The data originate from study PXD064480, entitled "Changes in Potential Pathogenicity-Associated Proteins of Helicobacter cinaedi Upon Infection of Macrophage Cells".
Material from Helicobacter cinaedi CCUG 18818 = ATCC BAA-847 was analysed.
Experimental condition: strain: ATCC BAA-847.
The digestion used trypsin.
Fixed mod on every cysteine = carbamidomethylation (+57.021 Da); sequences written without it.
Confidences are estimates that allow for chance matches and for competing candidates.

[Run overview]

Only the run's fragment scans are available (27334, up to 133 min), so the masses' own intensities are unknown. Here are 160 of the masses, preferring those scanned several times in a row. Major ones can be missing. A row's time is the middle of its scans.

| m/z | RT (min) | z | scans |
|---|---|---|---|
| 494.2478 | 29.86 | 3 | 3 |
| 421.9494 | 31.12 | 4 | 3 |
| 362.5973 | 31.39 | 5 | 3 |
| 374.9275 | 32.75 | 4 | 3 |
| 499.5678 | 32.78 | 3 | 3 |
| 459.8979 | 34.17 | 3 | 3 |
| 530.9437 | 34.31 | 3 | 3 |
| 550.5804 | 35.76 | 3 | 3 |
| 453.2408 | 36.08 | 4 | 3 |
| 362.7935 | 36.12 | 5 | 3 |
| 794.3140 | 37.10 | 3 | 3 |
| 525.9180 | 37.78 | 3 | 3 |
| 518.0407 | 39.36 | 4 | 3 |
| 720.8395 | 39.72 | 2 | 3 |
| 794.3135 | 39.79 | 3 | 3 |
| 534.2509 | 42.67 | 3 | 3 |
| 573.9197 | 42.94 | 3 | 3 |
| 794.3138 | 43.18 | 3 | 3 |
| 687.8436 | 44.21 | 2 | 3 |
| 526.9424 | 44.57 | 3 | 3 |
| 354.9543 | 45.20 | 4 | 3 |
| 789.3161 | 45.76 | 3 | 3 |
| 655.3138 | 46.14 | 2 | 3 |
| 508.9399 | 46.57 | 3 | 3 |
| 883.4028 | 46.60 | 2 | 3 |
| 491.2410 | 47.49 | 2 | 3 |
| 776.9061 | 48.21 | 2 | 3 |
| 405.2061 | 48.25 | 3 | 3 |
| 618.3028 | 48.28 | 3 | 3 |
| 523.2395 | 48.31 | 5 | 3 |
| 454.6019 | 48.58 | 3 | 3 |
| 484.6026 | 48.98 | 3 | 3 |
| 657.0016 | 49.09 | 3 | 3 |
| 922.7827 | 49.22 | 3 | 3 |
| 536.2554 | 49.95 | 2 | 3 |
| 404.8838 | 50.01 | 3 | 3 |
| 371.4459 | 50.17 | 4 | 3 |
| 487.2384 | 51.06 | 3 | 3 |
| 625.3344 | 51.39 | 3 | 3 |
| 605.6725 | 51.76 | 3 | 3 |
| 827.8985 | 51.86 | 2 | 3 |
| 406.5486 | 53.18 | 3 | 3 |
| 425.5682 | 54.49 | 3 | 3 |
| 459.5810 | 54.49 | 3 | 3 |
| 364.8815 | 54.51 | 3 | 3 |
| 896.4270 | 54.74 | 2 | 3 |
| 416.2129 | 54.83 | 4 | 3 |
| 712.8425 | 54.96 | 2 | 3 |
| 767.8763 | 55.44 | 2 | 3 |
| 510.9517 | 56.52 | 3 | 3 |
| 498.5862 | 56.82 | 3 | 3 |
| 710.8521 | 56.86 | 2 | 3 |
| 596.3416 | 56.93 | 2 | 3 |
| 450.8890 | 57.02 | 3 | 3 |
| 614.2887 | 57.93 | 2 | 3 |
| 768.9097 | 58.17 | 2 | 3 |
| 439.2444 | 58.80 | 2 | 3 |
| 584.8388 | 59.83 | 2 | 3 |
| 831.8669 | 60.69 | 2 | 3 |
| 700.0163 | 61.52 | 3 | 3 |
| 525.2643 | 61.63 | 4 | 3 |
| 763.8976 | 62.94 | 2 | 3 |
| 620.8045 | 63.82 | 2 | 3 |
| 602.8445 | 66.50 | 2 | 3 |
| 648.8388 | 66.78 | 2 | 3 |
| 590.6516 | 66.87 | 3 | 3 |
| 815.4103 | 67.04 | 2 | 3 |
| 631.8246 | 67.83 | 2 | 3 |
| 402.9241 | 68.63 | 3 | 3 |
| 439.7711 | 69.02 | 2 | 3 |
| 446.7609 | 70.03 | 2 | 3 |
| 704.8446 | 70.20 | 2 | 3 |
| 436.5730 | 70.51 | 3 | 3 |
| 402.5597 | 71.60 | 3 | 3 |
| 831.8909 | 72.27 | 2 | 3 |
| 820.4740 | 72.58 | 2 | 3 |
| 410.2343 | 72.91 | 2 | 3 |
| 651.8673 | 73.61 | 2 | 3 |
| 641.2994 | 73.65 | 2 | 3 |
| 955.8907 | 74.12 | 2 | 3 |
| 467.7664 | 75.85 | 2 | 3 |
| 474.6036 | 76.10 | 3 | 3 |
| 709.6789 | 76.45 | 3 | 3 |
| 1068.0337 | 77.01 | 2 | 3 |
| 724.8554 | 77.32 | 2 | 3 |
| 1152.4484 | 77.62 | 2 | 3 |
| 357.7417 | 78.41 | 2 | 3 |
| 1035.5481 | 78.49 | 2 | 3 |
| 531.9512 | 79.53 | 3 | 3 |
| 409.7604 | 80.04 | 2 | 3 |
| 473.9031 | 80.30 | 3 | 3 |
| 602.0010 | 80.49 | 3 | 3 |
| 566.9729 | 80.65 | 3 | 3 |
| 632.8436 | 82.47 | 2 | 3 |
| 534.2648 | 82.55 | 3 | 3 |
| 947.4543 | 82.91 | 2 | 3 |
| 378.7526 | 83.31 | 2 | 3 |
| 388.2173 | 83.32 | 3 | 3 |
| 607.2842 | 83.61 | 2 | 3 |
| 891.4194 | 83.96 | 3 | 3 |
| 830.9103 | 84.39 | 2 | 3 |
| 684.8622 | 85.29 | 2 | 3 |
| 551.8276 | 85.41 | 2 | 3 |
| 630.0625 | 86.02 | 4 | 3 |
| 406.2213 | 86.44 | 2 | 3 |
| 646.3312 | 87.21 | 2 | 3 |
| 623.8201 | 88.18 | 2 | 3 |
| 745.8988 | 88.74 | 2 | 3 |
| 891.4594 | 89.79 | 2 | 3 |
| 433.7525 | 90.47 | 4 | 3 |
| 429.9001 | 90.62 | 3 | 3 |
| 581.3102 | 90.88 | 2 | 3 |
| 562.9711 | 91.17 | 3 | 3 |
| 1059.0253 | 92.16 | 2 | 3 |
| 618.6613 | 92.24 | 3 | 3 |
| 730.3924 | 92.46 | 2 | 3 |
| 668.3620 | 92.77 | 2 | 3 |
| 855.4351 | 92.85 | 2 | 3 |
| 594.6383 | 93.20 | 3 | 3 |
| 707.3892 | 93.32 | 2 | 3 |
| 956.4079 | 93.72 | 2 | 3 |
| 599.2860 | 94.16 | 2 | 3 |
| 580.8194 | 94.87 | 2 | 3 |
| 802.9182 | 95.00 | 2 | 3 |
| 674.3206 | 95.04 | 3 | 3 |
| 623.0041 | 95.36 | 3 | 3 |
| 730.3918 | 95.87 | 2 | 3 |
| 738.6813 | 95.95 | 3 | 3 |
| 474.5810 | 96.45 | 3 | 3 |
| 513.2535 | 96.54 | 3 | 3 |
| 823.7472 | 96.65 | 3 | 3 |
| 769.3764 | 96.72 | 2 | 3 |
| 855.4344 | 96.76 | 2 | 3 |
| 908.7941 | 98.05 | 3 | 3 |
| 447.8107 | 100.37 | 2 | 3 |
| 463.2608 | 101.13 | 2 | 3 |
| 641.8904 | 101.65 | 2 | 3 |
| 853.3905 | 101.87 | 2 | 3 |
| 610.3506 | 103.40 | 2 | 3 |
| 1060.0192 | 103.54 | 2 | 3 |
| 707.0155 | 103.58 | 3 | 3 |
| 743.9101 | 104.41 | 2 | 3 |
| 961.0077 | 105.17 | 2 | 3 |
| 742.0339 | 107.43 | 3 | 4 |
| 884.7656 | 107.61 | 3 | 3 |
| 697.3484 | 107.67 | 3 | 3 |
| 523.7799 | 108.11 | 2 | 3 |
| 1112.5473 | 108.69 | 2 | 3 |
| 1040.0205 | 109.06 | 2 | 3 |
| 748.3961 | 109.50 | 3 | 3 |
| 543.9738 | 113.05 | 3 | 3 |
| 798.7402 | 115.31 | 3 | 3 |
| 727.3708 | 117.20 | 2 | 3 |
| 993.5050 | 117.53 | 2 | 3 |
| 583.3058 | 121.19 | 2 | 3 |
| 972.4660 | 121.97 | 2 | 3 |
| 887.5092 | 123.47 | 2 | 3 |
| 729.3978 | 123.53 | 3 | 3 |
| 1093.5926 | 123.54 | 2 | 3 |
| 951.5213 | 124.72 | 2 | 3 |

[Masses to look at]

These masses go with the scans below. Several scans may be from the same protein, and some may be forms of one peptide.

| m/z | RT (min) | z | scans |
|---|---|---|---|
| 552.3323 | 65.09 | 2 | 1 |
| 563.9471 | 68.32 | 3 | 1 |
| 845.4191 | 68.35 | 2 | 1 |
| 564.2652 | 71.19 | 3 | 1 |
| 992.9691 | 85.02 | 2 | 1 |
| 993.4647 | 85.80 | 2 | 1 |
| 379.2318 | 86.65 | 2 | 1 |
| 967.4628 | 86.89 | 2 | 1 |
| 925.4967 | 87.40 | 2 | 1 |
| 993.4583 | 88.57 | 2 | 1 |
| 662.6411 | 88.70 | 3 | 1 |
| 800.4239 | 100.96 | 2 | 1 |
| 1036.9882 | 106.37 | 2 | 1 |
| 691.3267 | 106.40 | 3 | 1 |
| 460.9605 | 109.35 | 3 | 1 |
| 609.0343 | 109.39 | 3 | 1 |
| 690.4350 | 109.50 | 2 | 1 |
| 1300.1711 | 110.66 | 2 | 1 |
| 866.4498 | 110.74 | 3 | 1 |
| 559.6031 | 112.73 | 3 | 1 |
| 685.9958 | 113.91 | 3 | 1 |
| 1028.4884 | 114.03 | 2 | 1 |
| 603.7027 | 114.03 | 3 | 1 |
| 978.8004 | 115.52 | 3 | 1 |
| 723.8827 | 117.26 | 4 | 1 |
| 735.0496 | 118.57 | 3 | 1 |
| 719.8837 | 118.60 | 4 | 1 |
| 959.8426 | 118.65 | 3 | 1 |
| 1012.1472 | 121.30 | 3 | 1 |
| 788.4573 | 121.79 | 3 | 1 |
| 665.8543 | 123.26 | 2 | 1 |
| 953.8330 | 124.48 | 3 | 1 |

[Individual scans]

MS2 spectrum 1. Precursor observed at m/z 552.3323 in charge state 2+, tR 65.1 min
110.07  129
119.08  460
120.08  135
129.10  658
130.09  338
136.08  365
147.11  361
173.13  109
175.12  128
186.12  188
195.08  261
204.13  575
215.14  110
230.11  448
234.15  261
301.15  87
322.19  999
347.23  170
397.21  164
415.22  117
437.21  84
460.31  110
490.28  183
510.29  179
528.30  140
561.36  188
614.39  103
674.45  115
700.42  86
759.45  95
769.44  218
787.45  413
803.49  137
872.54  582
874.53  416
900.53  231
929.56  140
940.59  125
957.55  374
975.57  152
Best match: YGLRPLSLGK
Confidence: 99%
Source protein: Amidophosphoribosyltransferase (purF, A0AAI8MPA0)
Assignments: 129.10 (y1-H2O) | 872.54 (a8) | 204.13 (y2) | 787.45 (b7) | 957.55 (b9) | 136.08 (Y immonium) | 147.11 (y1) | 130.09 (y1-NH3) | 900.53 (b8) | 769.44 (b7-H2O) | 186.12 (y2-H2O) | 490.28 (b4) | 929.56 (a9) | 940.59 (y9) | 614.39 (y6) | 759.45 (a7) | 700.42 (b6)
Probably mixed in: TQAEITLISK [z=2] - 230.11 (b2) | 234.15 (y2) | 301.15 (b3) | 347.23 (y3) | 460.31 (y4) | 561.36 (y5) | 674.45 (y6) | 803.49 (y7) | 874.53 (y8)

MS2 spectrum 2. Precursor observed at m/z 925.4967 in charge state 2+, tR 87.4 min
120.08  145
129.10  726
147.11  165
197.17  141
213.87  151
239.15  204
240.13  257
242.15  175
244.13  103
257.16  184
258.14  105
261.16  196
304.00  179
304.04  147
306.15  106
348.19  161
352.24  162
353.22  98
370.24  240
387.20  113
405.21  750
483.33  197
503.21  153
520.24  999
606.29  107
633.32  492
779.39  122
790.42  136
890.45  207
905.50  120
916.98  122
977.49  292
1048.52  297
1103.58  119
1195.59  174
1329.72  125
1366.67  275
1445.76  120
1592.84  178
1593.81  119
Best match: no reliable match

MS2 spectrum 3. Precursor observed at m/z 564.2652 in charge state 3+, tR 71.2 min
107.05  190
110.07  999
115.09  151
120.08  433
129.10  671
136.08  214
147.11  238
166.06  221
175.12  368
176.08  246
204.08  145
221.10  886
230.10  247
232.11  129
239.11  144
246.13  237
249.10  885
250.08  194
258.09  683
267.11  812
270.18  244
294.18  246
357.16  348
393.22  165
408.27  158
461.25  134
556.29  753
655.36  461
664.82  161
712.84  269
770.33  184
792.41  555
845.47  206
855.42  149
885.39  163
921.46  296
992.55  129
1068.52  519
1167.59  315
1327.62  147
Best match: EHPCVFEHVYFAR
Confidence: 99%
Source protein: Amidophosphoribosyltransferase (purF, A0AAI8MPA0)
Assignments: 110.07 (H immonium) | 249.10 (b2-H2O) | 267.11 (b2) | 556.29 (y4) | 258.09 (int PC) | 792.41 (y6) | 1068.52 (y8) | 655.36 (y5) | 120.08 (F immonium) | 175.12 (y1) | 357.16 (int PCV) | 1167.59 (y9) | 921.46 (y7) | 712.84 (y11++) | 230.10 (int PC-CO) | 136.08 (Y immonium) | 770.33 (b6) | 393.22 (y3) | 1327.62 (y10) | 239.11 (a2)

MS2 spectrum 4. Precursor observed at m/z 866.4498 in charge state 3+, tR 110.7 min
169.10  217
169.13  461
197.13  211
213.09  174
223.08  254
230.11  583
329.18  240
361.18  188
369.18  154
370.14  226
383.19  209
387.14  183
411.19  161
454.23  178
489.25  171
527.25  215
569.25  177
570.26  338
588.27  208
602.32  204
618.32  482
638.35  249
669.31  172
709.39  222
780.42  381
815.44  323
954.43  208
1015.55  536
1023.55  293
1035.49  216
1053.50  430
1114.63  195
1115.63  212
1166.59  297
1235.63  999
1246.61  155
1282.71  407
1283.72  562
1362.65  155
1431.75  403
Best match: EHKIEADMVIPVPDSGVAAALGYSK
Confidence: 90%
Source protein: Amidophosphoribosyltransferase (purF, A0AAI8MPA0)
Assignments: 1235.63 (y13) | 618.32 (y13++) | 169.13 (int PV-CO) | 1053.50 (b9) | 1431.75 (y15) | 780.42 (y8) | 1166.59 (b10) | 1023.55 (y11) | 638.35 (y6) | 709.39 (y7) | 1035.49 (b9-H2O) | 527.25 (b9++) | 197.13 (int PV) | 954.43 (b8) | 454.23 (y4) | 213.09 (int PD) | 1246.61 (b11-NH3)

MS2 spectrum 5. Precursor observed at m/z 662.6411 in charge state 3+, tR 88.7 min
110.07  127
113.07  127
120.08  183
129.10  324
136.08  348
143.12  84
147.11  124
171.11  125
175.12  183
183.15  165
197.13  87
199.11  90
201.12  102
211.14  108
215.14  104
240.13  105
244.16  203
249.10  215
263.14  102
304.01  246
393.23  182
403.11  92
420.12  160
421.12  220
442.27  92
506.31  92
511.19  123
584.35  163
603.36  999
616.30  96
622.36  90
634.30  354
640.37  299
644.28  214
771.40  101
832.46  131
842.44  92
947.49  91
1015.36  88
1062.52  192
Best match: YSTAGEDSIN[+0.9840]DTQPIFAR
Confidence: 90%
Source protein: Amidophosphoribosyltransferase (purF, A0AAI8MPA0)
Assignments: 603.36 (y5) | 136.08 (Y immonium) | 1062.52 (y9) | 175.12 (y1) | 120.08 (F immonium) | 393.23 (y3) | 832.46 (y7) | 506.31 (y4) | 947.49 (y8)

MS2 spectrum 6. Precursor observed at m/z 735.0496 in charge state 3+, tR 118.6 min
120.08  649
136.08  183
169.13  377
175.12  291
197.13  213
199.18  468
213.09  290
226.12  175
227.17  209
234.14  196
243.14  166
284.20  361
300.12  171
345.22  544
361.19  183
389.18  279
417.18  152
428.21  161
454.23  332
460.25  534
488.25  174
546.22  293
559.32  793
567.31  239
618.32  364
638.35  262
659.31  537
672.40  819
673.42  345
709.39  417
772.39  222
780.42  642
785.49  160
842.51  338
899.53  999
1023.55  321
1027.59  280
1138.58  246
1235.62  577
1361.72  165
Compared with scan 4, this peptide measures about 394.20 Da lighter. Shared peaks include scan 4's y4, y6, y7, y8, y11, y13 and y13++. Shifted by that mass: scan 4's b9 to 659.31 (b6 here), b10 to 772.39 (b7 here).
Best match: IEADMVIPVPDSGVAAALGYSK
Confidence: 99%
Source protein: Amidophosphoribosyltransferase (purF, A0AAI8MPA0)
Assignments: 780.42 (y8) | 1235.62 (y13) | 659.31 (b6) | 460.25 (y10-NH3++) | 709.39 (y7) | 618.32 (y13++) | 454.23 (y4) | 1023.55 (y11) | 638.35 (y6) | 1138.58 (y12) | 567.31 (y5) | 772.39 (b7) | 234.14 (y2) | 136.08 (Y immonium) | 300.12 (int PDS) | 243.14 (b2) | 417.18 (int ADMV)
Probably mixed in: LIGAPAGYVGFEQGGLLVDAVR [z=3] - 175.12 (y1) | 227.17 (b2) | 284.20 (b3) | 345.22 (y3) | 559.32 (y5) | 672.40 (y6) | 842.51 (y8) | 899.53 (y9) | 1027.59 (y10)

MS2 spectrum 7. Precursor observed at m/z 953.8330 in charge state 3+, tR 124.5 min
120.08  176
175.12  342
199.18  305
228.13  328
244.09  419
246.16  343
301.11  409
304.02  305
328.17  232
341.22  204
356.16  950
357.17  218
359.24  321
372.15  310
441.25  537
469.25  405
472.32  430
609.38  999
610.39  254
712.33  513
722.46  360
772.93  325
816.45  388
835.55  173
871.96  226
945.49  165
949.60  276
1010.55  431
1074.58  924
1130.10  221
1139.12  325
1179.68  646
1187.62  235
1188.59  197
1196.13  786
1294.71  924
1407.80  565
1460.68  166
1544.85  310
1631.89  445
Best match: [-17.0265]-QMLINEGAIFQSHLDTENLIHLIAR
Confidence: 99%
Source protein: Amidophosphoribosyltransferase (purF, A0AAI8MPA0)
Assignments: 609.38 (y5) | 356.16 (b3) | 1074.58 (y19++) | 1294.71 (y11) | 1196.13 (y21++) | 1179.68 (y10) | 1407.80 (y12) | 441.25 (a4) | 712.33 (b6) | 1631.89 (y14) | 1010.55 (y17++) | 472.32 (y4) | 244.09 (int NE) | 301.11 (int NEG) | 469.25 (b4) | 816.45 (y14++) | 722.46 (y6) | 246.16 (y2) | 175.12 (y1) | 228.13 (int IN) | 772.93 (y13++) | 359.24 (y3) | 372.15 (int NEGA) | 1544.85 (y13) | 949.60 (y8) | 1187.62 (y21-NH3++) | 328.17 (a3) | 871.96 (y15-NH3++) | 1130.10 (y20-H2O++) | 341.22 (int LIN) | 120.08 (F immonium) | 835.55 (y7) | 945.49 (y16-NH3++)

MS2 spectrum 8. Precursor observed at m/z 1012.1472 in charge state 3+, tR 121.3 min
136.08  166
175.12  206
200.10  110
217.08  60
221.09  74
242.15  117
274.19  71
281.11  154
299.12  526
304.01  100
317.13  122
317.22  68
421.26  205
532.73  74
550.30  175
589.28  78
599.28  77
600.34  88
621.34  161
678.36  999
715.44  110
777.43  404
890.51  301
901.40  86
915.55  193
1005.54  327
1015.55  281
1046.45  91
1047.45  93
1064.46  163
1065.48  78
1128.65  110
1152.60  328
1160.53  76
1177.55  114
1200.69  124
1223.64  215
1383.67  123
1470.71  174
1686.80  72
Best match: IQNQDGSTGYIVASESCAFDLVGAEFVR as its M+1 isotope
Confidence: 99%
Source protein: Amidophosphoribosyltransferase (purF, A0AAI8MPA0)
Assignments: 678.36 (y6) | 777.43 (y7) | 1152.60 (y10) | 1005.54 (y9) | 890.51 (y8) | 1223.64 (y11) | 175.12 (y1) | 421.26 (y3) | 550.30 (y4) | 1470.71 (y13) | 136.08 (Y immonium) | 1064.46 (b10) | 621.34 (y5) | 1383.67 (y12) | 242.15 (b2) | 1177.55 (b11) | 1047.45 (b10-NH3) | 1046.45 (b10-H2O) | 901.40 (b9) | 599.28 (b5) | 1160.53 (b11-NH3) | 221.09 (int GY) | 1686.80 (y15) | 274.19 (y2) | 217.08 (int SE)

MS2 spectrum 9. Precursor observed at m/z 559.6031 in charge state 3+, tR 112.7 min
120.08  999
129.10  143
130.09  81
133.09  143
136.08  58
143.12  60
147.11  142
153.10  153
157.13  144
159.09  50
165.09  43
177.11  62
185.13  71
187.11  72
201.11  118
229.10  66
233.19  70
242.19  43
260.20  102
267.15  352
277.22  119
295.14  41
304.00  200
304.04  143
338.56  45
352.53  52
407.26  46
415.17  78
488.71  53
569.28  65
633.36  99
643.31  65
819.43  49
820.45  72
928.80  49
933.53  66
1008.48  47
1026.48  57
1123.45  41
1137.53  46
Best match: FFPMQGDHYFFLK
Confidence: 99%
Source protein: 2-hydroxy-6-oxohepta-2,4-dienoate hydrolase (HCBAA847_0693, A0AAI8QFT0)
Assignments: 120.08 (F immonium) | 267.15 (a2) | 129.10 (y1-H2O) | 147.11 (y1) | 201.11 (int PM-CO) | 260.20 (y2) | 130.09 (y1-NH3) | 229.10 (int PM) | 569.28 (y9-NH3++) | 643.31 (y10++) | 136.08 (Y immonium) | 1026.48 (y8) | 1008.48 (y8-H2O) | 1137.53 (y9-NH3) | 407.26 (y3) | 242.19 (y2-H2O) | 1123.45 (b9) | 295.14 (b2)

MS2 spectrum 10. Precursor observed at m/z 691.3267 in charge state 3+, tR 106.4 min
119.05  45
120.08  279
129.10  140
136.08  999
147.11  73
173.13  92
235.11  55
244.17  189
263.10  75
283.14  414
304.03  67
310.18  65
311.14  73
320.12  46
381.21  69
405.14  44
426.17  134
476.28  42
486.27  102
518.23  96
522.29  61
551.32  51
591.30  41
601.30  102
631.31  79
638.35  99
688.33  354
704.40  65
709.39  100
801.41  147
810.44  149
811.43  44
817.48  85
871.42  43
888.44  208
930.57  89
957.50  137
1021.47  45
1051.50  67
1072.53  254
Best match: AGEM[+15.9949]LIFDGAYSLSDNQPK
Confidence: 99%
Source protein: Amidophosphoribosyltransferase (purF, A0AAI8MPA0)
Assignments: 136.08 (Y immonium) | 688.33 (y6) | 120.08 (F immonium) | 888.44 (y8) | 244.17 (y2) | 801.41 (y7) | 129.10 (y1-H2O) | 486.27 (y4) | 601.30 (y5) | 518.23 (b5) | 631.31 (b6) | 263.10 (int FD) | 147.11 (y1) | 1051.50 (y9) | 235.11 (int AY) | 320.12 (int FDG) | 1021.47 (b10) | 405.14 (b4) | 871.42 (y8-NH3)
Probably mixed in: YFDFTASGLAYK [z=2] - 310.18 (y2) | 311.14 (b2) | 381.21 (y3) | 426.17 (b3) | 551.32 (y5) | 638.35 (y6) | 709.39 (y7) | 810.44 (y8) | 957.50 (y9) | 1072.53 (y10)

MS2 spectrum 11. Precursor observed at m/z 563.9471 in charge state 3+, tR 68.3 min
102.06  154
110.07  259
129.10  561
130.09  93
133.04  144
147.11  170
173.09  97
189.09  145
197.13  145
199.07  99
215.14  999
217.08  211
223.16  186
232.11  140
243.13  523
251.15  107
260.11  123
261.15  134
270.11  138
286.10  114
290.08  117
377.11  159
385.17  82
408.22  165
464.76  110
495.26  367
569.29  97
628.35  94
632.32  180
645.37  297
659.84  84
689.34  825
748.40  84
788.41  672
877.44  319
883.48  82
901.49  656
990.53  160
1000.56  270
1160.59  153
Best match: IEASECVIVGHSFGGK
Confidence: 99%
Source protein: 2-hydroxy-6-oxohepta-2,4-dienoate hydrolase (HCBAA847_0693, A0AAI8QFT0)
Assignments: 215.14 (a2) | 689.34 (y7) | 788.41 (y8) | 901.49 (y9) | 129.10 (y1-H2O) | 243.13 (b2) | 495.26 (y5) | 1000.56 (y10) | 110.07 (H immonium) | 217.08 (int SE) | 632.32 (y6) | 147.11 (y1) | 408.22 (y4) | 377.11 (int SEC) | 102.06 (E immonium) | 1160.59 (y11) | 189.09 (int SE-CO) | 133.04 (C(cam) immonium) | 232.11 (int CV-CO) | 261.15 (y3) | 260.11 (int CV) | 290.08 (int EC) | 199.07 (int SE-H2O) | 130.09 (y1-NH3) | 883.48 (y9-H2O)

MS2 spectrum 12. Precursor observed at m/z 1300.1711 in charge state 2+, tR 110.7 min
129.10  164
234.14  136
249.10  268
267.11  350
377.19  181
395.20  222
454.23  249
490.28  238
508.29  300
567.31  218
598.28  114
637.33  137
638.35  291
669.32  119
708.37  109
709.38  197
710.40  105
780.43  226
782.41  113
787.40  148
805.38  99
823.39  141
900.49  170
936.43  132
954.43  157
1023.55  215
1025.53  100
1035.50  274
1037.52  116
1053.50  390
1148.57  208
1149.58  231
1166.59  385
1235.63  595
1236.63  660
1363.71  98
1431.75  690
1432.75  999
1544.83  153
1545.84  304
Best match: EHKIEADMVIPVPDSGVAAALGYSK as its M+2 isotope
Confidence: 99%
Source protein: Amidophosphoribosyltransferase (purF, A0AAI8MPA0)
Assignments: 1432.75 (y15 isotope) | 1431.75 (y15) | 1236.63 (y13 isotope) | 1235.63 (y13) | 1053.50 (b9) | 1166.59 (b10) | 267.11 (b2) | 1545.84 (y16 isotope) | 508.29 (b4) | 638.35 (y6) | 1035.50 (b9-H2O) | 249.10 (b2-H2O) | 454.23 (y4) | 490.28 (b4-H2O) | 1149.58 (b10-H2O isotope) | 780.43 (y8) | 395.20 (b3) | 567.31 (y5) | 1023.55 (y11) | 1148.57 (b10-H2O) | 709.38 (y7) | 377.19 (b3-H2O) | 129.10 (y1-H2O) | 954.43 (b8) | 1544.83 (y16) | 823.39 (b7) | 637.33 (b5) | 234.14 (y2) | 936.43 (b8-H2O) | 708.37 (b6) | 805.38 (b7-H2O)

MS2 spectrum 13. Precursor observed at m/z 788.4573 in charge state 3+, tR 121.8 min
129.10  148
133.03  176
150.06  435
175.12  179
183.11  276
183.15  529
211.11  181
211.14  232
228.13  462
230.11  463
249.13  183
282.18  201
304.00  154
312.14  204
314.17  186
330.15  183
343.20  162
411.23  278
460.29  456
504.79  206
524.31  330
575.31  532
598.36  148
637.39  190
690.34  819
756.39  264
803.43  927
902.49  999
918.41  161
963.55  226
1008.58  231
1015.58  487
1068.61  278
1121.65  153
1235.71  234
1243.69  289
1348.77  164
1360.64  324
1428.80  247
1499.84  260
Best match: LNPIAELIAGKDIIVIDDSVVR
Confidence: 99%
Source protein: Amidophosphoribosyltransferase (purF, A0AAI8MPA0)
Assignments: 902.49 (y8) | 803.43 (y7) | 690.34 (y6) | 575.31 (y5) | 183.15 (int PI-CO) | 1015.58 (y9) | 228.13 (b2) | 460.29 (y4) | 524.31 (int PIAEL) | 1243.69 (y11) | 1068.61 (y20++) | 411.23 (int PIAE) | 1499.84 (y14) | 1428.80 (y13) | 211.14 (int PI) | 963.55 (y18++) | 282.18 (int PIA) | 637.39 (int PIAELI) | 314.17 (int IAE) | 211.11 (b2-NH3) | 175.12 (y1) | 1348.77 (b13)

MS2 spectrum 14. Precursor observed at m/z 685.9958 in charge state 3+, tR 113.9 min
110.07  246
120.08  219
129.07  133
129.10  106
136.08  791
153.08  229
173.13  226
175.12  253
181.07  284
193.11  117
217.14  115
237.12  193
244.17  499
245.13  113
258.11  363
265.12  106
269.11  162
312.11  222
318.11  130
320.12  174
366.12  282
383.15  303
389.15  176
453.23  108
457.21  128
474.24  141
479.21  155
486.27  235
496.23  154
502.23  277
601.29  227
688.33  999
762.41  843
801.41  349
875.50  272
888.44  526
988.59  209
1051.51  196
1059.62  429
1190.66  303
Against scan 10, the neutral mass is about 15.99 Da lighter. The peaks in common include scan 10's y2, y4, y5, y6, y7, y8 and y9. Shifted by that mass: scan 10's b4 to 389.15, b5 to 502.23.
Best match: AGEMLIFDGAYSLSDNQPK
Confidence: 99%
Source protein: Amidophosphoribosyltransferase (purF, A0AAI8MPA0)
Assignments: 688.33 (y6) | 136.08 (Y immonium) | 888.44 (y8) | 244.17 (y2) | 258.11 (b3) | 801.41 (y7) | 502.23 (b5) | 486.27 (y4) | 601.29 (y5) | 120.08 (F immonium) | 1051.51 (y9) | 389.15 (b4) | 320.12 (int FDG) | 474.24 (a5) | 129.07 (b2) | 318.11 (int GEM) | 217.14 (int ML-CO) | 245.13 (int ML) | 129.10 (y1-H2O)

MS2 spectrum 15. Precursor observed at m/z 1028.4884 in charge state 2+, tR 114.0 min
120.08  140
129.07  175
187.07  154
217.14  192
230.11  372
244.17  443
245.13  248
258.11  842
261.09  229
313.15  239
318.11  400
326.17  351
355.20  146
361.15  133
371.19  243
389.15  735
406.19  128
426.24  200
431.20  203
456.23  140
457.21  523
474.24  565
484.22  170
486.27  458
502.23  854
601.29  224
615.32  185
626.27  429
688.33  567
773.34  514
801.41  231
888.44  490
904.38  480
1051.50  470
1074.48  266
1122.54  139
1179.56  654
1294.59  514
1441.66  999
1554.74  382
The same neutral mass as scan 14, at another charge and at about the same time. Recurring here: scan 14's b5, y2, y4, y5, y6, y7, y8 and y9.
Best match: AGEMLIFDGAYSLSDNQPK
Confidence: 99%
Source protein: Amidophosphoribosyltransferase (purF, A0AAI8MPA0)
Assignments: 1441.66 (y13) | 502.23 (b5) | 258.11 (b3) | 389.15 (b4) | 1179.56 (y11) | 688.33 (y6) | 474.24 (a5) | 1294.59 (y12) | 888.44 (y8) | 1051.50 (y9) | 486.27 (y4) | 244.17 (y2) | 318.11 (int GEM) | 1554.74 (y14) | 230.11 (a3) | 245.13 (int ML) | 801.41 (y7) | 261.09 (int EM) | 601.29 (y5) | 431.20 (int GEML) | 217.14 (int ML-CO) | 615.32 (b6) | 129.07 (b2) | 187.07 (int GE) | 355.20 (y3-NH3) | 120.08 (F immonium) | 1122.54 (y10) | 361.15 (a4)

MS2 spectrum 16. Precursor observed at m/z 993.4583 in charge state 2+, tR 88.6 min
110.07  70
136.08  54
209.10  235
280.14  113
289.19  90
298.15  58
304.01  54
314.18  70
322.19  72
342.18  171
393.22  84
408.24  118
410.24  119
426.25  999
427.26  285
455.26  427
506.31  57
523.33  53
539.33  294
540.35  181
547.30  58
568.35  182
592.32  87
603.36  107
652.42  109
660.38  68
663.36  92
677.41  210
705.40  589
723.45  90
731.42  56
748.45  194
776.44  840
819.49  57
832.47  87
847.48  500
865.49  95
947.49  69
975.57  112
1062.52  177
Same neutral mass as scan 5, at another charge and at about the same time. Shared peaks include scan 5's y3, y4, y5, y7, y8 and y9.
Best match: YSTAGEDSIN[+0.9840]DTQPIFAR
Confidence: 90%
Source protein: Amidophosphoribosyltransferase (purF, A0AAI8MPA0)
Assignments: 1062.52 (y9) | 603.36 (y5) | 832.47 (y7) | 393.22 (y3) | 947.49 (y8) | 506.31 (y4) | 731.42 (y6) | 136.08 (Y immonium)

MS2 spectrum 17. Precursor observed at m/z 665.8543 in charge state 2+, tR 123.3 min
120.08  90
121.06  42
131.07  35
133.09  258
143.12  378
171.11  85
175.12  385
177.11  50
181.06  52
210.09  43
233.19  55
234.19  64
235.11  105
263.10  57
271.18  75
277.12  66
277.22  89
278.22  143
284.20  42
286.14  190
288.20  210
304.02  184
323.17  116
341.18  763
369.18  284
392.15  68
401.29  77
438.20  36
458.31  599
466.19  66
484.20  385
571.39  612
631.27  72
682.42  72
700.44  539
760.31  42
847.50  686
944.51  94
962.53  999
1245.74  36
Best match: [-17.0265]-QSGIDFELGLIR
Confidence: 99%
Source protein: Amidophosphoribosyltransferase (purF, A0AAI8MPA0)
Assignments: 962.53 (y8) | 341.18 (a4) | 847.50 (y7) | 571.39 (y5) | 458.31 (y4) | 700.44 (y6) | 175.12 (y1) | 484.20 (b5) | 143.12 (int GI-CO) | 369.18 (b4) | 288.20 (y2) | 286.14 (int GID) | 235.11 (int DF-CO) | 944.51 (y8-H2O) | 120.08 (F immonium) | 171.11 (int GI) | 401.29 (y3) | 271.18 (y2-NH3) | 682.42 (y6-H2O) | 631.27 (b6) | 392.15 (int DFE) | 466.19 (b5-H2O) | 277.12 (int FE) | 263.10 (int DF) | 181.06 (b2-H2O) | 284.20 (int LGL) | 760.31 (b7)

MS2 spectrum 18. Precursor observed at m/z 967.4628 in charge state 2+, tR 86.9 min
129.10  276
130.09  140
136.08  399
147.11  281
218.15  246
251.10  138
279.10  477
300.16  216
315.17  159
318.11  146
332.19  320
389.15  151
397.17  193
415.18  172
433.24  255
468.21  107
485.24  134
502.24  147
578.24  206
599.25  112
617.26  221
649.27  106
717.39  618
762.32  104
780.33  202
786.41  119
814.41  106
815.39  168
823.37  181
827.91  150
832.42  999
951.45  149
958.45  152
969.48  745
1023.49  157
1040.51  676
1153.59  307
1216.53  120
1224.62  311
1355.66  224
Best match: YDLGEMAIAHN[+0.9840]GNLTNAK as its M+1 isotope
Confidence: 90%
Source protein: Amidophosphoribosyltransferase (purF, A0AAI8MPA0)
Assignments: 832.42 (y8) | 969.48 (y9) | 1040.51 (y10) | 717.39 (y7) | 279.10 (b2) | 136.08 (Y immonium) | 332.19 (y3) | 1224.62 (y12) | 1153.59 (y11) | 147.11 (y1) | 129.10 (y1-H2O) | 433.24 (y4) | 218.15 (y2) | 1355.66 (y13) | 300.16 (int LGE) | 578.24 (b5) | 780.33 (b7) | 415.18 (int DLGE) | 815.39 (y8-NH3) | 315.17 (y3-NH3) | 1023.49 (y10-NH3) | 958.45 (p-NH3++) | 389.15 (int GEMA) | 827.91 (y16++) | 951.45 (y9-H2O) | 318.11 (int GEM) | 130.09 (y1-NH3) | 251.10 (a2) | 485.24 (y9++) | 1216.53 (b11) | 814.41 (y8-H2O) | 762.32 (b7-H2O)

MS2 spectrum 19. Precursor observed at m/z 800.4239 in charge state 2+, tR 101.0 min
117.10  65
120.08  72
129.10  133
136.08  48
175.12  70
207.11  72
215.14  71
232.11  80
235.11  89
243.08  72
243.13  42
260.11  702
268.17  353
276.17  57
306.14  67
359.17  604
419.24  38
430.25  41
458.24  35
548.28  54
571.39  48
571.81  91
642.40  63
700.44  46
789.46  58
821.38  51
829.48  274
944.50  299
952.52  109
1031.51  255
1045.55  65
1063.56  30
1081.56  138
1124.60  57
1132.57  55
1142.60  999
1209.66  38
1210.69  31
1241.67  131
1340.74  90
Best match: unassigned
Seems to contain ions of: SFAYTPIASDEPFR [z=2] - 175.12 (y1) | 235.11 (b2) | 306.14 (b3) | 419.24 (y3) | 548.28 (y4) | 821.38 (y7) | 1031.51 (y9) | 1132.57 (y10)

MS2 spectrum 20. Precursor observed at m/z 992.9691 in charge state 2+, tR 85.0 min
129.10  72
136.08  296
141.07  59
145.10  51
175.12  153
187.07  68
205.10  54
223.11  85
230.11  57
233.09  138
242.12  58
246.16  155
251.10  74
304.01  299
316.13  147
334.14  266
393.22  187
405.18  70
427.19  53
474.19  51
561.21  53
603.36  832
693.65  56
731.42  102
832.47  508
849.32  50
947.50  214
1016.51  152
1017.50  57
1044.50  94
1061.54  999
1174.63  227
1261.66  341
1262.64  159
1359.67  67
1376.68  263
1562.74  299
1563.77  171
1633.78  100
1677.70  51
Compared with scan 5, this peptide measures about 0.98 Da lighter. Shared peaks include that scan's y1, y3, y5, y7 and y8. Shifted by that mass: that scan's y9 to 1061.54.
Best match: YSTAGEDSINDTQPIFAR
Confidence: 99%
Source protein: Amidophosphoribosyltransferase (purF, A0AAI8MPA0)
Assignments: 1061.54 (y9) | 603.36 (y5) | 832.47 (y7) | 1261.66 (y11) | 1562.74 (y14) | 136.08 (Y immonium) | 334.14 (b3-H2O) | 1376.68 (y12) | 1174.63 (y10) | 947.50 (y8) | 393.22 (y3) | 246.16 (y2) | 175.12 (y1) | 233.09 (b2-H2O) | 731.42 (y6) | 1633.78 (y15) | 223.11 (a2) | 251.10 (b2) | 405.18 (b4-H2O) | 187.07 (int GE) | 1359.67 (y12-NH3) | 230.11 (int TQ)

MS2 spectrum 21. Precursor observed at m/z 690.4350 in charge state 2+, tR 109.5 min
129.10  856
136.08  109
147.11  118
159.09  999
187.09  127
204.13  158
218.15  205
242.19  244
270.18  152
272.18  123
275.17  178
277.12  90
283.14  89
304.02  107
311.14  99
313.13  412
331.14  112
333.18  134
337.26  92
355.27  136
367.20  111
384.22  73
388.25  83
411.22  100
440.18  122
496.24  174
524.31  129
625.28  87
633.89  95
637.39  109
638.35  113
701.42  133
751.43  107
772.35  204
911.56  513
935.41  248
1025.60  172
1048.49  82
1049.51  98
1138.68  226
Best match: LKLNPIAELIAGK
Confidence: 99%
Source protein: Amidophosphoribosyltransferase (purF, A0AAI8MPA0)
Assignments: 129.10 (y1-H2O) | 911.56 (y9) | 242.19 (b2) | 1138.68 (y11) | 275.17 (y3) | 1025.60 (y10) | 204.13 (y2) | 355.27 (b3) | 701.42 (y7) | 524.31 (int PIAEL) | 147.11 (y1) | 637.39 (int PIAELI) | 411.22 (int PIAE) | 633.89 (y12++) | 337.26 (b3-H2O) | 388.25 (y4)
Probably mixed in: GSWLYFEYDAK [z=2] - 218.15 (y2) | 331.14 (b3) | 333.18 (y3) | 496.24 (y4) | 625.28 (y5) | 772.35 (y6) | 935.41 (y7)

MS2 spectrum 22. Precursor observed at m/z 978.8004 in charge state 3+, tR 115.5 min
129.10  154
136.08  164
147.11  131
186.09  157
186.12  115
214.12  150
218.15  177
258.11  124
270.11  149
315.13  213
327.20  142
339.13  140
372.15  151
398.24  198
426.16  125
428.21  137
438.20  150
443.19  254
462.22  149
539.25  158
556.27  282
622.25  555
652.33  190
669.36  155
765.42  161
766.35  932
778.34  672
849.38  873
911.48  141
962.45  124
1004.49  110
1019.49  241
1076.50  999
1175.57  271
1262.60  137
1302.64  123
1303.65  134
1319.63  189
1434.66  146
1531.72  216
Best match: no reliable match

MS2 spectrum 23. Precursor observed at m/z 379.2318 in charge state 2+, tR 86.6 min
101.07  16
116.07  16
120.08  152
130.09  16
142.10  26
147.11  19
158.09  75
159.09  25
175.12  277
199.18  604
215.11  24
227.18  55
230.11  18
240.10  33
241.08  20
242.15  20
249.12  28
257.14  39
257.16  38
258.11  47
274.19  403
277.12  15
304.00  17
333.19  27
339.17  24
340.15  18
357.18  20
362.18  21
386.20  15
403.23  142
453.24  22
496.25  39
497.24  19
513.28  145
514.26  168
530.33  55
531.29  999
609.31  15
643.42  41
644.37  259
Best match: IIDALGR
Confidence: 85%
Source protein: Amidophosphoribosyltransferase (purF, A0AAI8MPA0)
Assignments: 531.29 (y5) | 199.18 (a2) | 175.12 (y1) | 644.37 (y6) | 514.26 (y5-NH3) | 513.28 (y5-H2O) | 158.09 (y1-NH3) | 227.18 (b2) | 257.14 (y5-H2O++) | 215.11 (y2-NH3) | 242.15 (int ALG) | 357.18 (int DALG)

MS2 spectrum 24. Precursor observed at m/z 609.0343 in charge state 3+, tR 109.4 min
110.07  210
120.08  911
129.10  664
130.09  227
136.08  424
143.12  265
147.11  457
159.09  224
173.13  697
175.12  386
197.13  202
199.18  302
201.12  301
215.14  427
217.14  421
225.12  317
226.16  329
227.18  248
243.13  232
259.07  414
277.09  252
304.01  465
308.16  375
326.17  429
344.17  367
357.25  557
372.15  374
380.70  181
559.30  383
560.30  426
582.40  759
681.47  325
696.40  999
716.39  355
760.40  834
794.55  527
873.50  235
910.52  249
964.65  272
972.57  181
Best match: EM[+15.9949]ILLSSAGIIVPKPLK
Confidence: 90%
Source protein: 2-hydroxy-6-oxohepta-2,4-dienoate hydrolase (HCBAA847_0693, A0AAI8QFT0)
Assignments: 582.40 (y5) | 129.10 (y1-H2O) | 357.25 (y3) | 794.55 (y7) | 147.11 (y1) | 326.17 (b3-CH4SO) | 259.07 (b2-H2O) | 372.15 (b3-H2O) | 681.47 (y6) | 964.65 (y9) | 277.09 (b2) | 130.09 (y1-NH3)

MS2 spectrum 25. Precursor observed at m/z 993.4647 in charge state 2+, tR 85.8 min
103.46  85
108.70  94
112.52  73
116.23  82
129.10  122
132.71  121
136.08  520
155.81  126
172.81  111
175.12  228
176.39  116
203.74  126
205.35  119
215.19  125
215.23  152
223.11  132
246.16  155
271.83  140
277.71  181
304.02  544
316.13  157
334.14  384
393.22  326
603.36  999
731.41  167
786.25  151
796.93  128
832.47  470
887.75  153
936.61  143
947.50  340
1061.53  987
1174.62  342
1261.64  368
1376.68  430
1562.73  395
Best match: YSTAGEDSINDTQPIFAR as its M+1 isotope
Confidence: 99%
Source protein: Amidophosphoribosyltransferase (purF, A0AAI8MPA0)
Assignments: 603.36 (y5) | 1061.53 (y9) | 136.08 (Y immonium) | 832.47 (y7) | 1376.68 (y12) | 1562.73 (y14) | 334.14 (b3-H2O) | 1261.64 (y11) | 1174.62 (y10) | 947.50 (y8) | 393.22 (y3) | 175.12 (y1) | 731.41 (y6) | 246.16 (y2) | 223.11 (a2)

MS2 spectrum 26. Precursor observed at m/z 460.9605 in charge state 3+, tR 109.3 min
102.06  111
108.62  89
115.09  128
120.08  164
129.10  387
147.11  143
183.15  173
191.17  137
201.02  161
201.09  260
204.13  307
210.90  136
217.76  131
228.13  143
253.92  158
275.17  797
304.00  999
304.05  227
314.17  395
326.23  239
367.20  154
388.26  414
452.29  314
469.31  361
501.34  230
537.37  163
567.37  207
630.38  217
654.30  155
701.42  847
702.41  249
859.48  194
Best match: LKLNPIAELIAGK as its M+1 isotope
Confidence: 99%
Source protein: Amidophosphoribosyltransferase (purF, A0AAI8MPA0)
Assignments: 701.42 (y7) | 275.17 (y3) | 388.26 (y4) | 314.17 (int IAE) | 129.10 (y1-H2O) | 469.31 (b4) | 452.29 (b4-NH3) | 204.13 (y2) | 201.09 (int AE) | 501.34 (y5) | 630.38 (y6) | 147.11 (y1) | 102.06 (E immonium)

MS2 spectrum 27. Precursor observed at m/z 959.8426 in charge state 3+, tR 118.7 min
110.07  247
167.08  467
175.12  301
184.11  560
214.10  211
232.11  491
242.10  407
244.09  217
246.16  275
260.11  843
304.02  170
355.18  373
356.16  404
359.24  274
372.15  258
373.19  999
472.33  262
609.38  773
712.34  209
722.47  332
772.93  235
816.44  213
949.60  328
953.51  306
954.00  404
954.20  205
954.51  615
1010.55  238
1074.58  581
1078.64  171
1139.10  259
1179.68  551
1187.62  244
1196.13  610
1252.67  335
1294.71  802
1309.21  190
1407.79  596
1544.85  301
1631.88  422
Best match: QMLINEGAIFQSHLDTENLIHLIAR as its M+1 isotope
Confidence: 99%
Source protein: Amidophosphoribosyltransferase (purF, A0AAI8MPA0)
Assignments: 373.19 (b3) | 260.11 (b2) | 1294.71 (y11) | 609.38 (y5) | 954.51 (y16++ isotope) | 1196.13 (y21++) | 1407.79 (y12) | 1074.58 (y19++) | 1179.68 (y10) | 232.11 (a2) | 1631.88 (y14) | 242.10 (b2-H2O) | 356.16 (b3-NH3) | 954.00 (y16++) | 355.18 (b3-H2O) | 1252.67 (y22++) | 722.47 (y6) | 949.60 (y8) | 953.51 (p-H2O+++) | 175.12 (y1) | 1544.85 (y13) | 246.16 (y2) | 359.24 (y3) | 472.33 (y4) | 1139.10 (y20++) | 372.15 (int NEGA) | 110.07 (H immonium) | 1187.62 (y21-NH3++) | 1010.55 (y17++) | 772.93 (y13++) | 244.09 (int NE) | 816.44 (y14++) | 712.34 (b6-NH3) | 1309.21 (y23++) | 1078.64 (y9)

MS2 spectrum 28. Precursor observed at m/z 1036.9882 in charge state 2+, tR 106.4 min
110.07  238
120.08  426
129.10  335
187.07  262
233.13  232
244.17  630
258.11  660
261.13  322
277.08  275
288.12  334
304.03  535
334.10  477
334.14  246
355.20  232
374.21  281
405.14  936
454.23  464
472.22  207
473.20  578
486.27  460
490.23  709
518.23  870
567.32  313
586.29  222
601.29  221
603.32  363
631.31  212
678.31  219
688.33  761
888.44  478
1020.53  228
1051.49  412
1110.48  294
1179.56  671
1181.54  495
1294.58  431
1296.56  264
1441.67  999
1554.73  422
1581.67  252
Best match: AGEM[+15.9949]LIFDGAYSLSDNQPK as its M+1 isotope
Confidence: 99%
Source protein: Amidophosphoribosyltransferase (purF, A0AAI8MPA0)
Assignments: 1441.67 (y13) | 405.14 (b4) | 518.23 (b5) | 688.33 (y6) | 490.23 (a5) | 1179.56 (y11) | 258.11 (b3) | 244.17 (y2) | 888.44 (y8) | 454.23 (b5-CH4SO) | 486.27 (y4) | 1294.58 (y12) | 120.08 (F immonium) | 1554.73 (y14) | 603.32 (a6) | 129.10 (y1-H2O) | 261.13 (int M[+15.9949]L) | 567.32 (b6-CH4SO) | 374.21 (int M[+15.9949]LI) | 277.08 (int EM[+15.9949]) | 187.07 (int GE) | 233.13 (int M[+15.9949]L-CO) | 355.20 (y3-NH3) | 601.29 (y5) | 631.31 (b6)

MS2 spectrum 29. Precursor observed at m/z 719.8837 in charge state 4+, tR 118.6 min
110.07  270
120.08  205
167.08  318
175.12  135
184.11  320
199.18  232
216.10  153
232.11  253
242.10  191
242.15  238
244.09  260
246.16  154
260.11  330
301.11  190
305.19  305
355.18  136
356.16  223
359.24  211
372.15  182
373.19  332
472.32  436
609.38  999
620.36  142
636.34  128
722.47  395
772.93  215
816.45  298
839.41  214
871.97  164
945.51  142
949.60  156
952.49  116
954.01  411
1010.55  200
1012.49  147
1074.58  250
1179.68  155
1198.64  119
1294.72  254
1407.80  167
Against scan 7, the neutral mass is about 17.03 Da heavier. Shared peaks include scan 7's y8, y10, y11, y12, y13++, y14++, y17++ and y19++. Shifted by that mass: that scan's b3 to 373.19.
Best match: QMLINEGAIFQSHLDTENLIHLIAR
Confidence: 99%
Source protein: Amidophosphoribosyltransferase (purF, A0AAI8MPA0)
Assignments: 609.38 (y5) | 472.32 (y4) | 954.01 (y16++) | 722.47 (y6) | 373.19 (b3) | 260.11 (b2) | 305.19 (y5++) | 816.45 (y14++) | 110.07 (H immonium) | 244.09 (int NE) | 1294.72 (y11) | 232.11 (a2) | 1074.58 (y19++) | 242.15 (int GAI) | 356.16 (b3-NH3) | 772.93 (y13++) | 839.41 (b8-H2O) | 359.24 (y3) | 120.08 (F immonium) | 1010.55 (y17++) | 242.10 (b2-H2O) | 301.11 (int NEG) | 372.15 (int NEGA) | 1407.80 (y12) | 871.97 (y15-NH3++) | 949.60 (y8) | 1179.68 (y10) | 246.16 (y2) | 216.10 (int QS) | 1012.49 (b18-H2O++) | 355.18 (b3-H2O) | 175.12 (y1) | 636.34 (y16+++) | 952.49 (b9-H2O)

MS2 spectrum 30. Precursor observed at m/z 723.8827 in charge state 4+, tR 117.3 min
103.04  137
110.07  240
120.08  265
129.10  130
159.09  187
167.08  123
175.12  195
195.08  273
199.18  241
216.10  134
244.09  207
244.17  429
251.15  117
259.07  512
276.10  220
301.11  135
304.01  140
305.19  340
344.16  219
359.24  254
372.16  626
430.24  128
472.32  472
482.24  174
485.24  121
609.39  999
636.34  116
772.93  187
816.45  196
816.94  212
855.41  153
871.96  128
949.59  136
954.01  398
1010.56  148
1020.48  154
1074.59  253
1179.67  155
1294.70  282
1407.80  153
Relative to scan 29, the neutral mass is about 16.00 Da heavier. Shared peaks include scan 29's y11, y12, y13++, y14++, y16++, y16+++, y17++ and y19++. Shifted by that mass: scan 29's b2 to 276.10.
Best match: QM[+15.9949]LINEGAIFQSHLDTENLIHLIAR
Confidence: 99%
Source protein: Amidophosphoribosyltransferase (purF, A0AAI8MPA0)
Assignments: 609.39 (y5) | 372.16 (b3-NH3) | 259.07 (b2-NH3) | 472.32 (y4) | 954.01 (y16++) | 305.19 (y5++) | 1294.70 (y11) | 120.08 (F immonium) | 359.24 (y3) | 1074.59 (y19++) | 110.07 (H immonium) | 276.10 (b2) | 244.09 (int NE) | 816.45 (y14++) | 175.12 (y1) | 772.93 (y13++) | 1020.48 (b18-H2O++) | 855.41 (b8-H2O) | 1407.80 (y12) | 1010.56 (y17++) | 949.59 (y8) | 301.11 (int NEG) | 216.10 (int QS) | 871.96 (y15-NH3++) | 485.24 (b4-NH3) | 251.15 (int HL) | 636.34 (y16+++)

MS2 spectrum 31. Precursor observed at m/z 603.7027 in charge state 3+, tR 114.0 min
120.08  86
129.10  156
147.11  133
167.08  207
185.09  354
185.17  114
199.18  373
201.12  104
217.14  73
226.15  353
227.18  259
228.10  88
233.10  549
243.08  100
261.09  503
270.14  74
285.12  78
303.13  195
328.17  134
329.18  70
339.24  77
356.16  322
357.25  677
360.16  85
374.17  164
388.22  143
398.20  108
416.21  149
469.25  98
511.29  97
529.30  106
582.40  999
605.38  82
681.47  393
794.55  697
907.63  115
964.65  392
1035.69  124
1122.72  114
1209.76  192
Compared with scan 24, the neutral mass is about 15.99 Da lighter. Recurring here: scan 24's y1, y3, y5, y6, y7 and y9. Moved by the same mass: that scan's b2 to 261.09.
Best match: EMILLSSAGIIVPKPLK
Confidence: 99%
Source protein: 2-hydroxy-6-oxohepta-2,4-dienoate hydrolase (HCBAA847_0693, A0AAI8QFT0)
Assignments: 582.40 (y5) | 794.55 (y7) | 357.25 (y3) | 233.10 (a2) | 261.09 (b2) | 681.47 (y6) | 964.65 (y9) | 199.18 (int IL-CO) | 226.15 (int PK) | 356.16 (b3-H2O) | 227.18 (int IL) | 303.13 (int SSAG) | 1209.76 (y12) | 374.17 (b3) | 129.10 (y1-H2O) | 147.11 (y1) | 1035.69 (y10) | 907.63 (y8) | 1122.72 (y11) | 201.12 (int LS) | 243.08 (b2-H2O) | 469.25 (b4-H2O) | 605.38 (y12++) | 339.24 (y3-H2O) | 329.18 (int SAGI)

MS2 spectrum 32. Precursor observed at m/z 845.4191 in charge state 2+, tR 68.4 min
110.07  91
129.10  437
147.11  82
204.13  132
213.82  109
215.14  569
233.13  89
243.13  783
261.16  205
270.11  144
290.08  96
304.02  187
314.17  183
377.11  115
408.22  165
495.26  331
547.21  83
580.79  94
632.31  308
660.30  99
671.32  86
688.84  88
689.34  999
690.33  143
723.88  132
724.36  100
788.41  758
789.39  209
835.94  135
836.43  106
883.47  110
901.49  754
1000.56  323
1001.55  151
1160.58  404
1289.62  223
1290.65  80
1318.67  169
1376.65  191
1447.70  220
The same neutral mass as scan 11, in a different charge state and at about the same time. Shared peaks include that scan's y4, y5, y6, y7, y8, y9, y10 and y11.
Best match: IEASECVIVGHSFGGK
Confidence: 99%
Source protein: 2-hydroxy-6-oxohepta-2,4-dienoate hydrolase (HCBAA847_0693, A0AAI8QFT0)
Assignments: 689.34 (y7) | 243.13 (b2) | 788.41 (y8) | 901.49 (y9) | 215.14 (a2) | 129.10 (y1-H2O) | 1160.58 (y11) | 495.26 (y5) | 1000.56 (y10) | 632.31 (y6) | 1289.62 (y12) | 1447.70 (y14) | 261.16 (y3) | 1376.65 (y13) | 314.17 (b3) | 408.22 (y4) | 204.13 (y2) | 377.11 (int SEC) | 883.47 (y9-H2O) | 290.08 (int EC) | 110.07 (H immonium) | 688.84 (y13++) | 671.32 (y7-H2O) | 147.11 (y1)

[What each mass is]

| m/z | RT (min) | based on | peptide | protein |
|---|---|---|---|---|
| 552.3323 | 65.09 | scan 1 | YGLRPLSLGK | purF |
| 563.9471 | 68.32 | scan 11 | IEASECVIVGHSFGGK | 2-hydroxy-6-oxohepta-2,4-dienoate hydrolase (A0AAI8QFT0) |
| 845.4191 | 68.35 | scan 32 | IEASECVIVGHSFGGK | 2-hydroxy-6-oxohepta-2,4-dienoate hydrolase (A0AAI8QFT0) |
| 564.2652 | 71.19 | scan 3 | EHPCVFEHVYFAR | purF |
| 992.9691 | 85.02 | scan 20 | YSTAGEDSINDTQPIFAR | purF |
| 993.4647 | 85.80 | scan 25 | YSTAGEDSINDTQPIFAR as its M+1 isotope | purF |
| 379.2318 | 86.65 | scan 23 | IIDALGR | purF |
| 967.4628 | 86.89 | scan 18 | YDLGEMAIAHN[+0.9840]GNLTNAK as its M+1 isotope | purF |
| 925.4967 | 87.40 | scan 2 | unknown | - |
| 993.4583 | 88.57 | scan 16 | YSTAGEDSIN[+0.9840]DTQPIFAR | purF |
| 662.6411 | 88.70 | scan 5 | YSTAGEDSIN[+0.9840]DTQPIFAR | purF |
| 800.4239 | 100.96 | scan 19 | unknown | - |
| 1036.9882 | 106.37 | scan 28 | AGEM[+15.9949]LIFDGAYSLSDNQPK as its M+1 isotope | purF |
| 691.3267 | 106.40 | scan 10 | AGEM[+15.9949]LIFDGAYSLSDNQPK | purF |
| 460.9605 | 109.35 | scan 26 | LKLNPIAELIAGK as its M+1 isotope | purF |
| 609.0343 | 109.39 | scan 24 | EM[+15.9949]ILLSSAGIIVPKPLK | 2-hydroxy-6-oxohepta-2,4-dienoate hydrolase (A0AAI8QFT0) |
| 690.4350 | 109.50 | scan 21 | LKLNPIAELIAGK | purF |
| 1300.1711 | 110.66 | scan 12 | EHKIEADMVIPVPDSGVAAALGYSK as its M+2 isotope | purF |
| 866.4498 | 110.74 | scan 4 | EHKIEADMVIPVPDSGVAAALGYSK | purF |
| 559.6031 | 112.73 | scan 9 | FFPMQGDHYFFLK | 2-hydroxy-6-oxohepta-2,4-dienoate hydrolase (A0AAI8QFT0) |
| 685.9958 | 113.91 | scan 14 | AGEMLIFDGAYSLSDNQPK | purF |
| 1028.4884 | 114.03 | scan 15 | AGEMLIFDGAYSLSDNQPK | purF |
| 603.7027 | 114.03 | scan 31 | EMILLSSAGIIVPKPLK | 2-hydroxy-6-oxohepta-2,4-dienoate hydrolase (A0AAI8QFT0) |
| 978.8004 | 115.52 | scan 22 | unknown | - |
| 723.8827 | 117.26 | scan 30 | QM[+15.9949]LINEGAIFQSHLDTENLIHLIAR | purF |
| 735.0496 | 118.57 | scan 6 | IEADMVIPVPDSGVAAALGYSK | purF |
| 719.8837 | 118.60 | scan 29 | QMLINEGAIFQSHLDTENLIHLIAR | purF |
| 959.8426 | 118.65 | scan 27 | QMLINEGAIFQSHLDTENLIHLIAR as its M+1 isotope | purF |
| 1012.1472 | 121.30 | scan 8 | IQNQDGSTGYIVASESCAFDLVGAEFVR as its M+1 isotope | purF |
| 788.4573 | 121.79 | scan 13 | LNPIAELIAGKDIIVIDDSVVR | purF |
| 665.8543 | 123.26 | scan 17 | [-17.0265]-QSGIDFELGLIR | purF |
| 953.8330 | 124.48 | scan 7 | [-17.0265]-QMLINEGAIFQSHLDTENLIHLIAR | purF |

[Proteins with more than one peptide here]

- Scans 1, 3, 4, 5, 6, 7, 8, 10, 12, 13, 14, 15, 16, 17, 18, 20, 21, 23, 25, 26, 27, 28, 29 and 30: 13 peptides of Amidophosphoribosyltransferase (purF, A0AAI8MPA0). These scans cover residues 80-115, 119-143, 153-159, 181-218, 222-240, 249-261, 285-321 and 343-366 of its 478 residues.
- Scans 9, 11, 24, 31 and 32: 3 peptides of 2-hydroxy-6-oxohepta-2,4-dienoate hydrolase (HCBAA847_0693, A0AAI8QFT0). These scans cover residues 100-115, 124-140 and 226-238 of its 254 residues.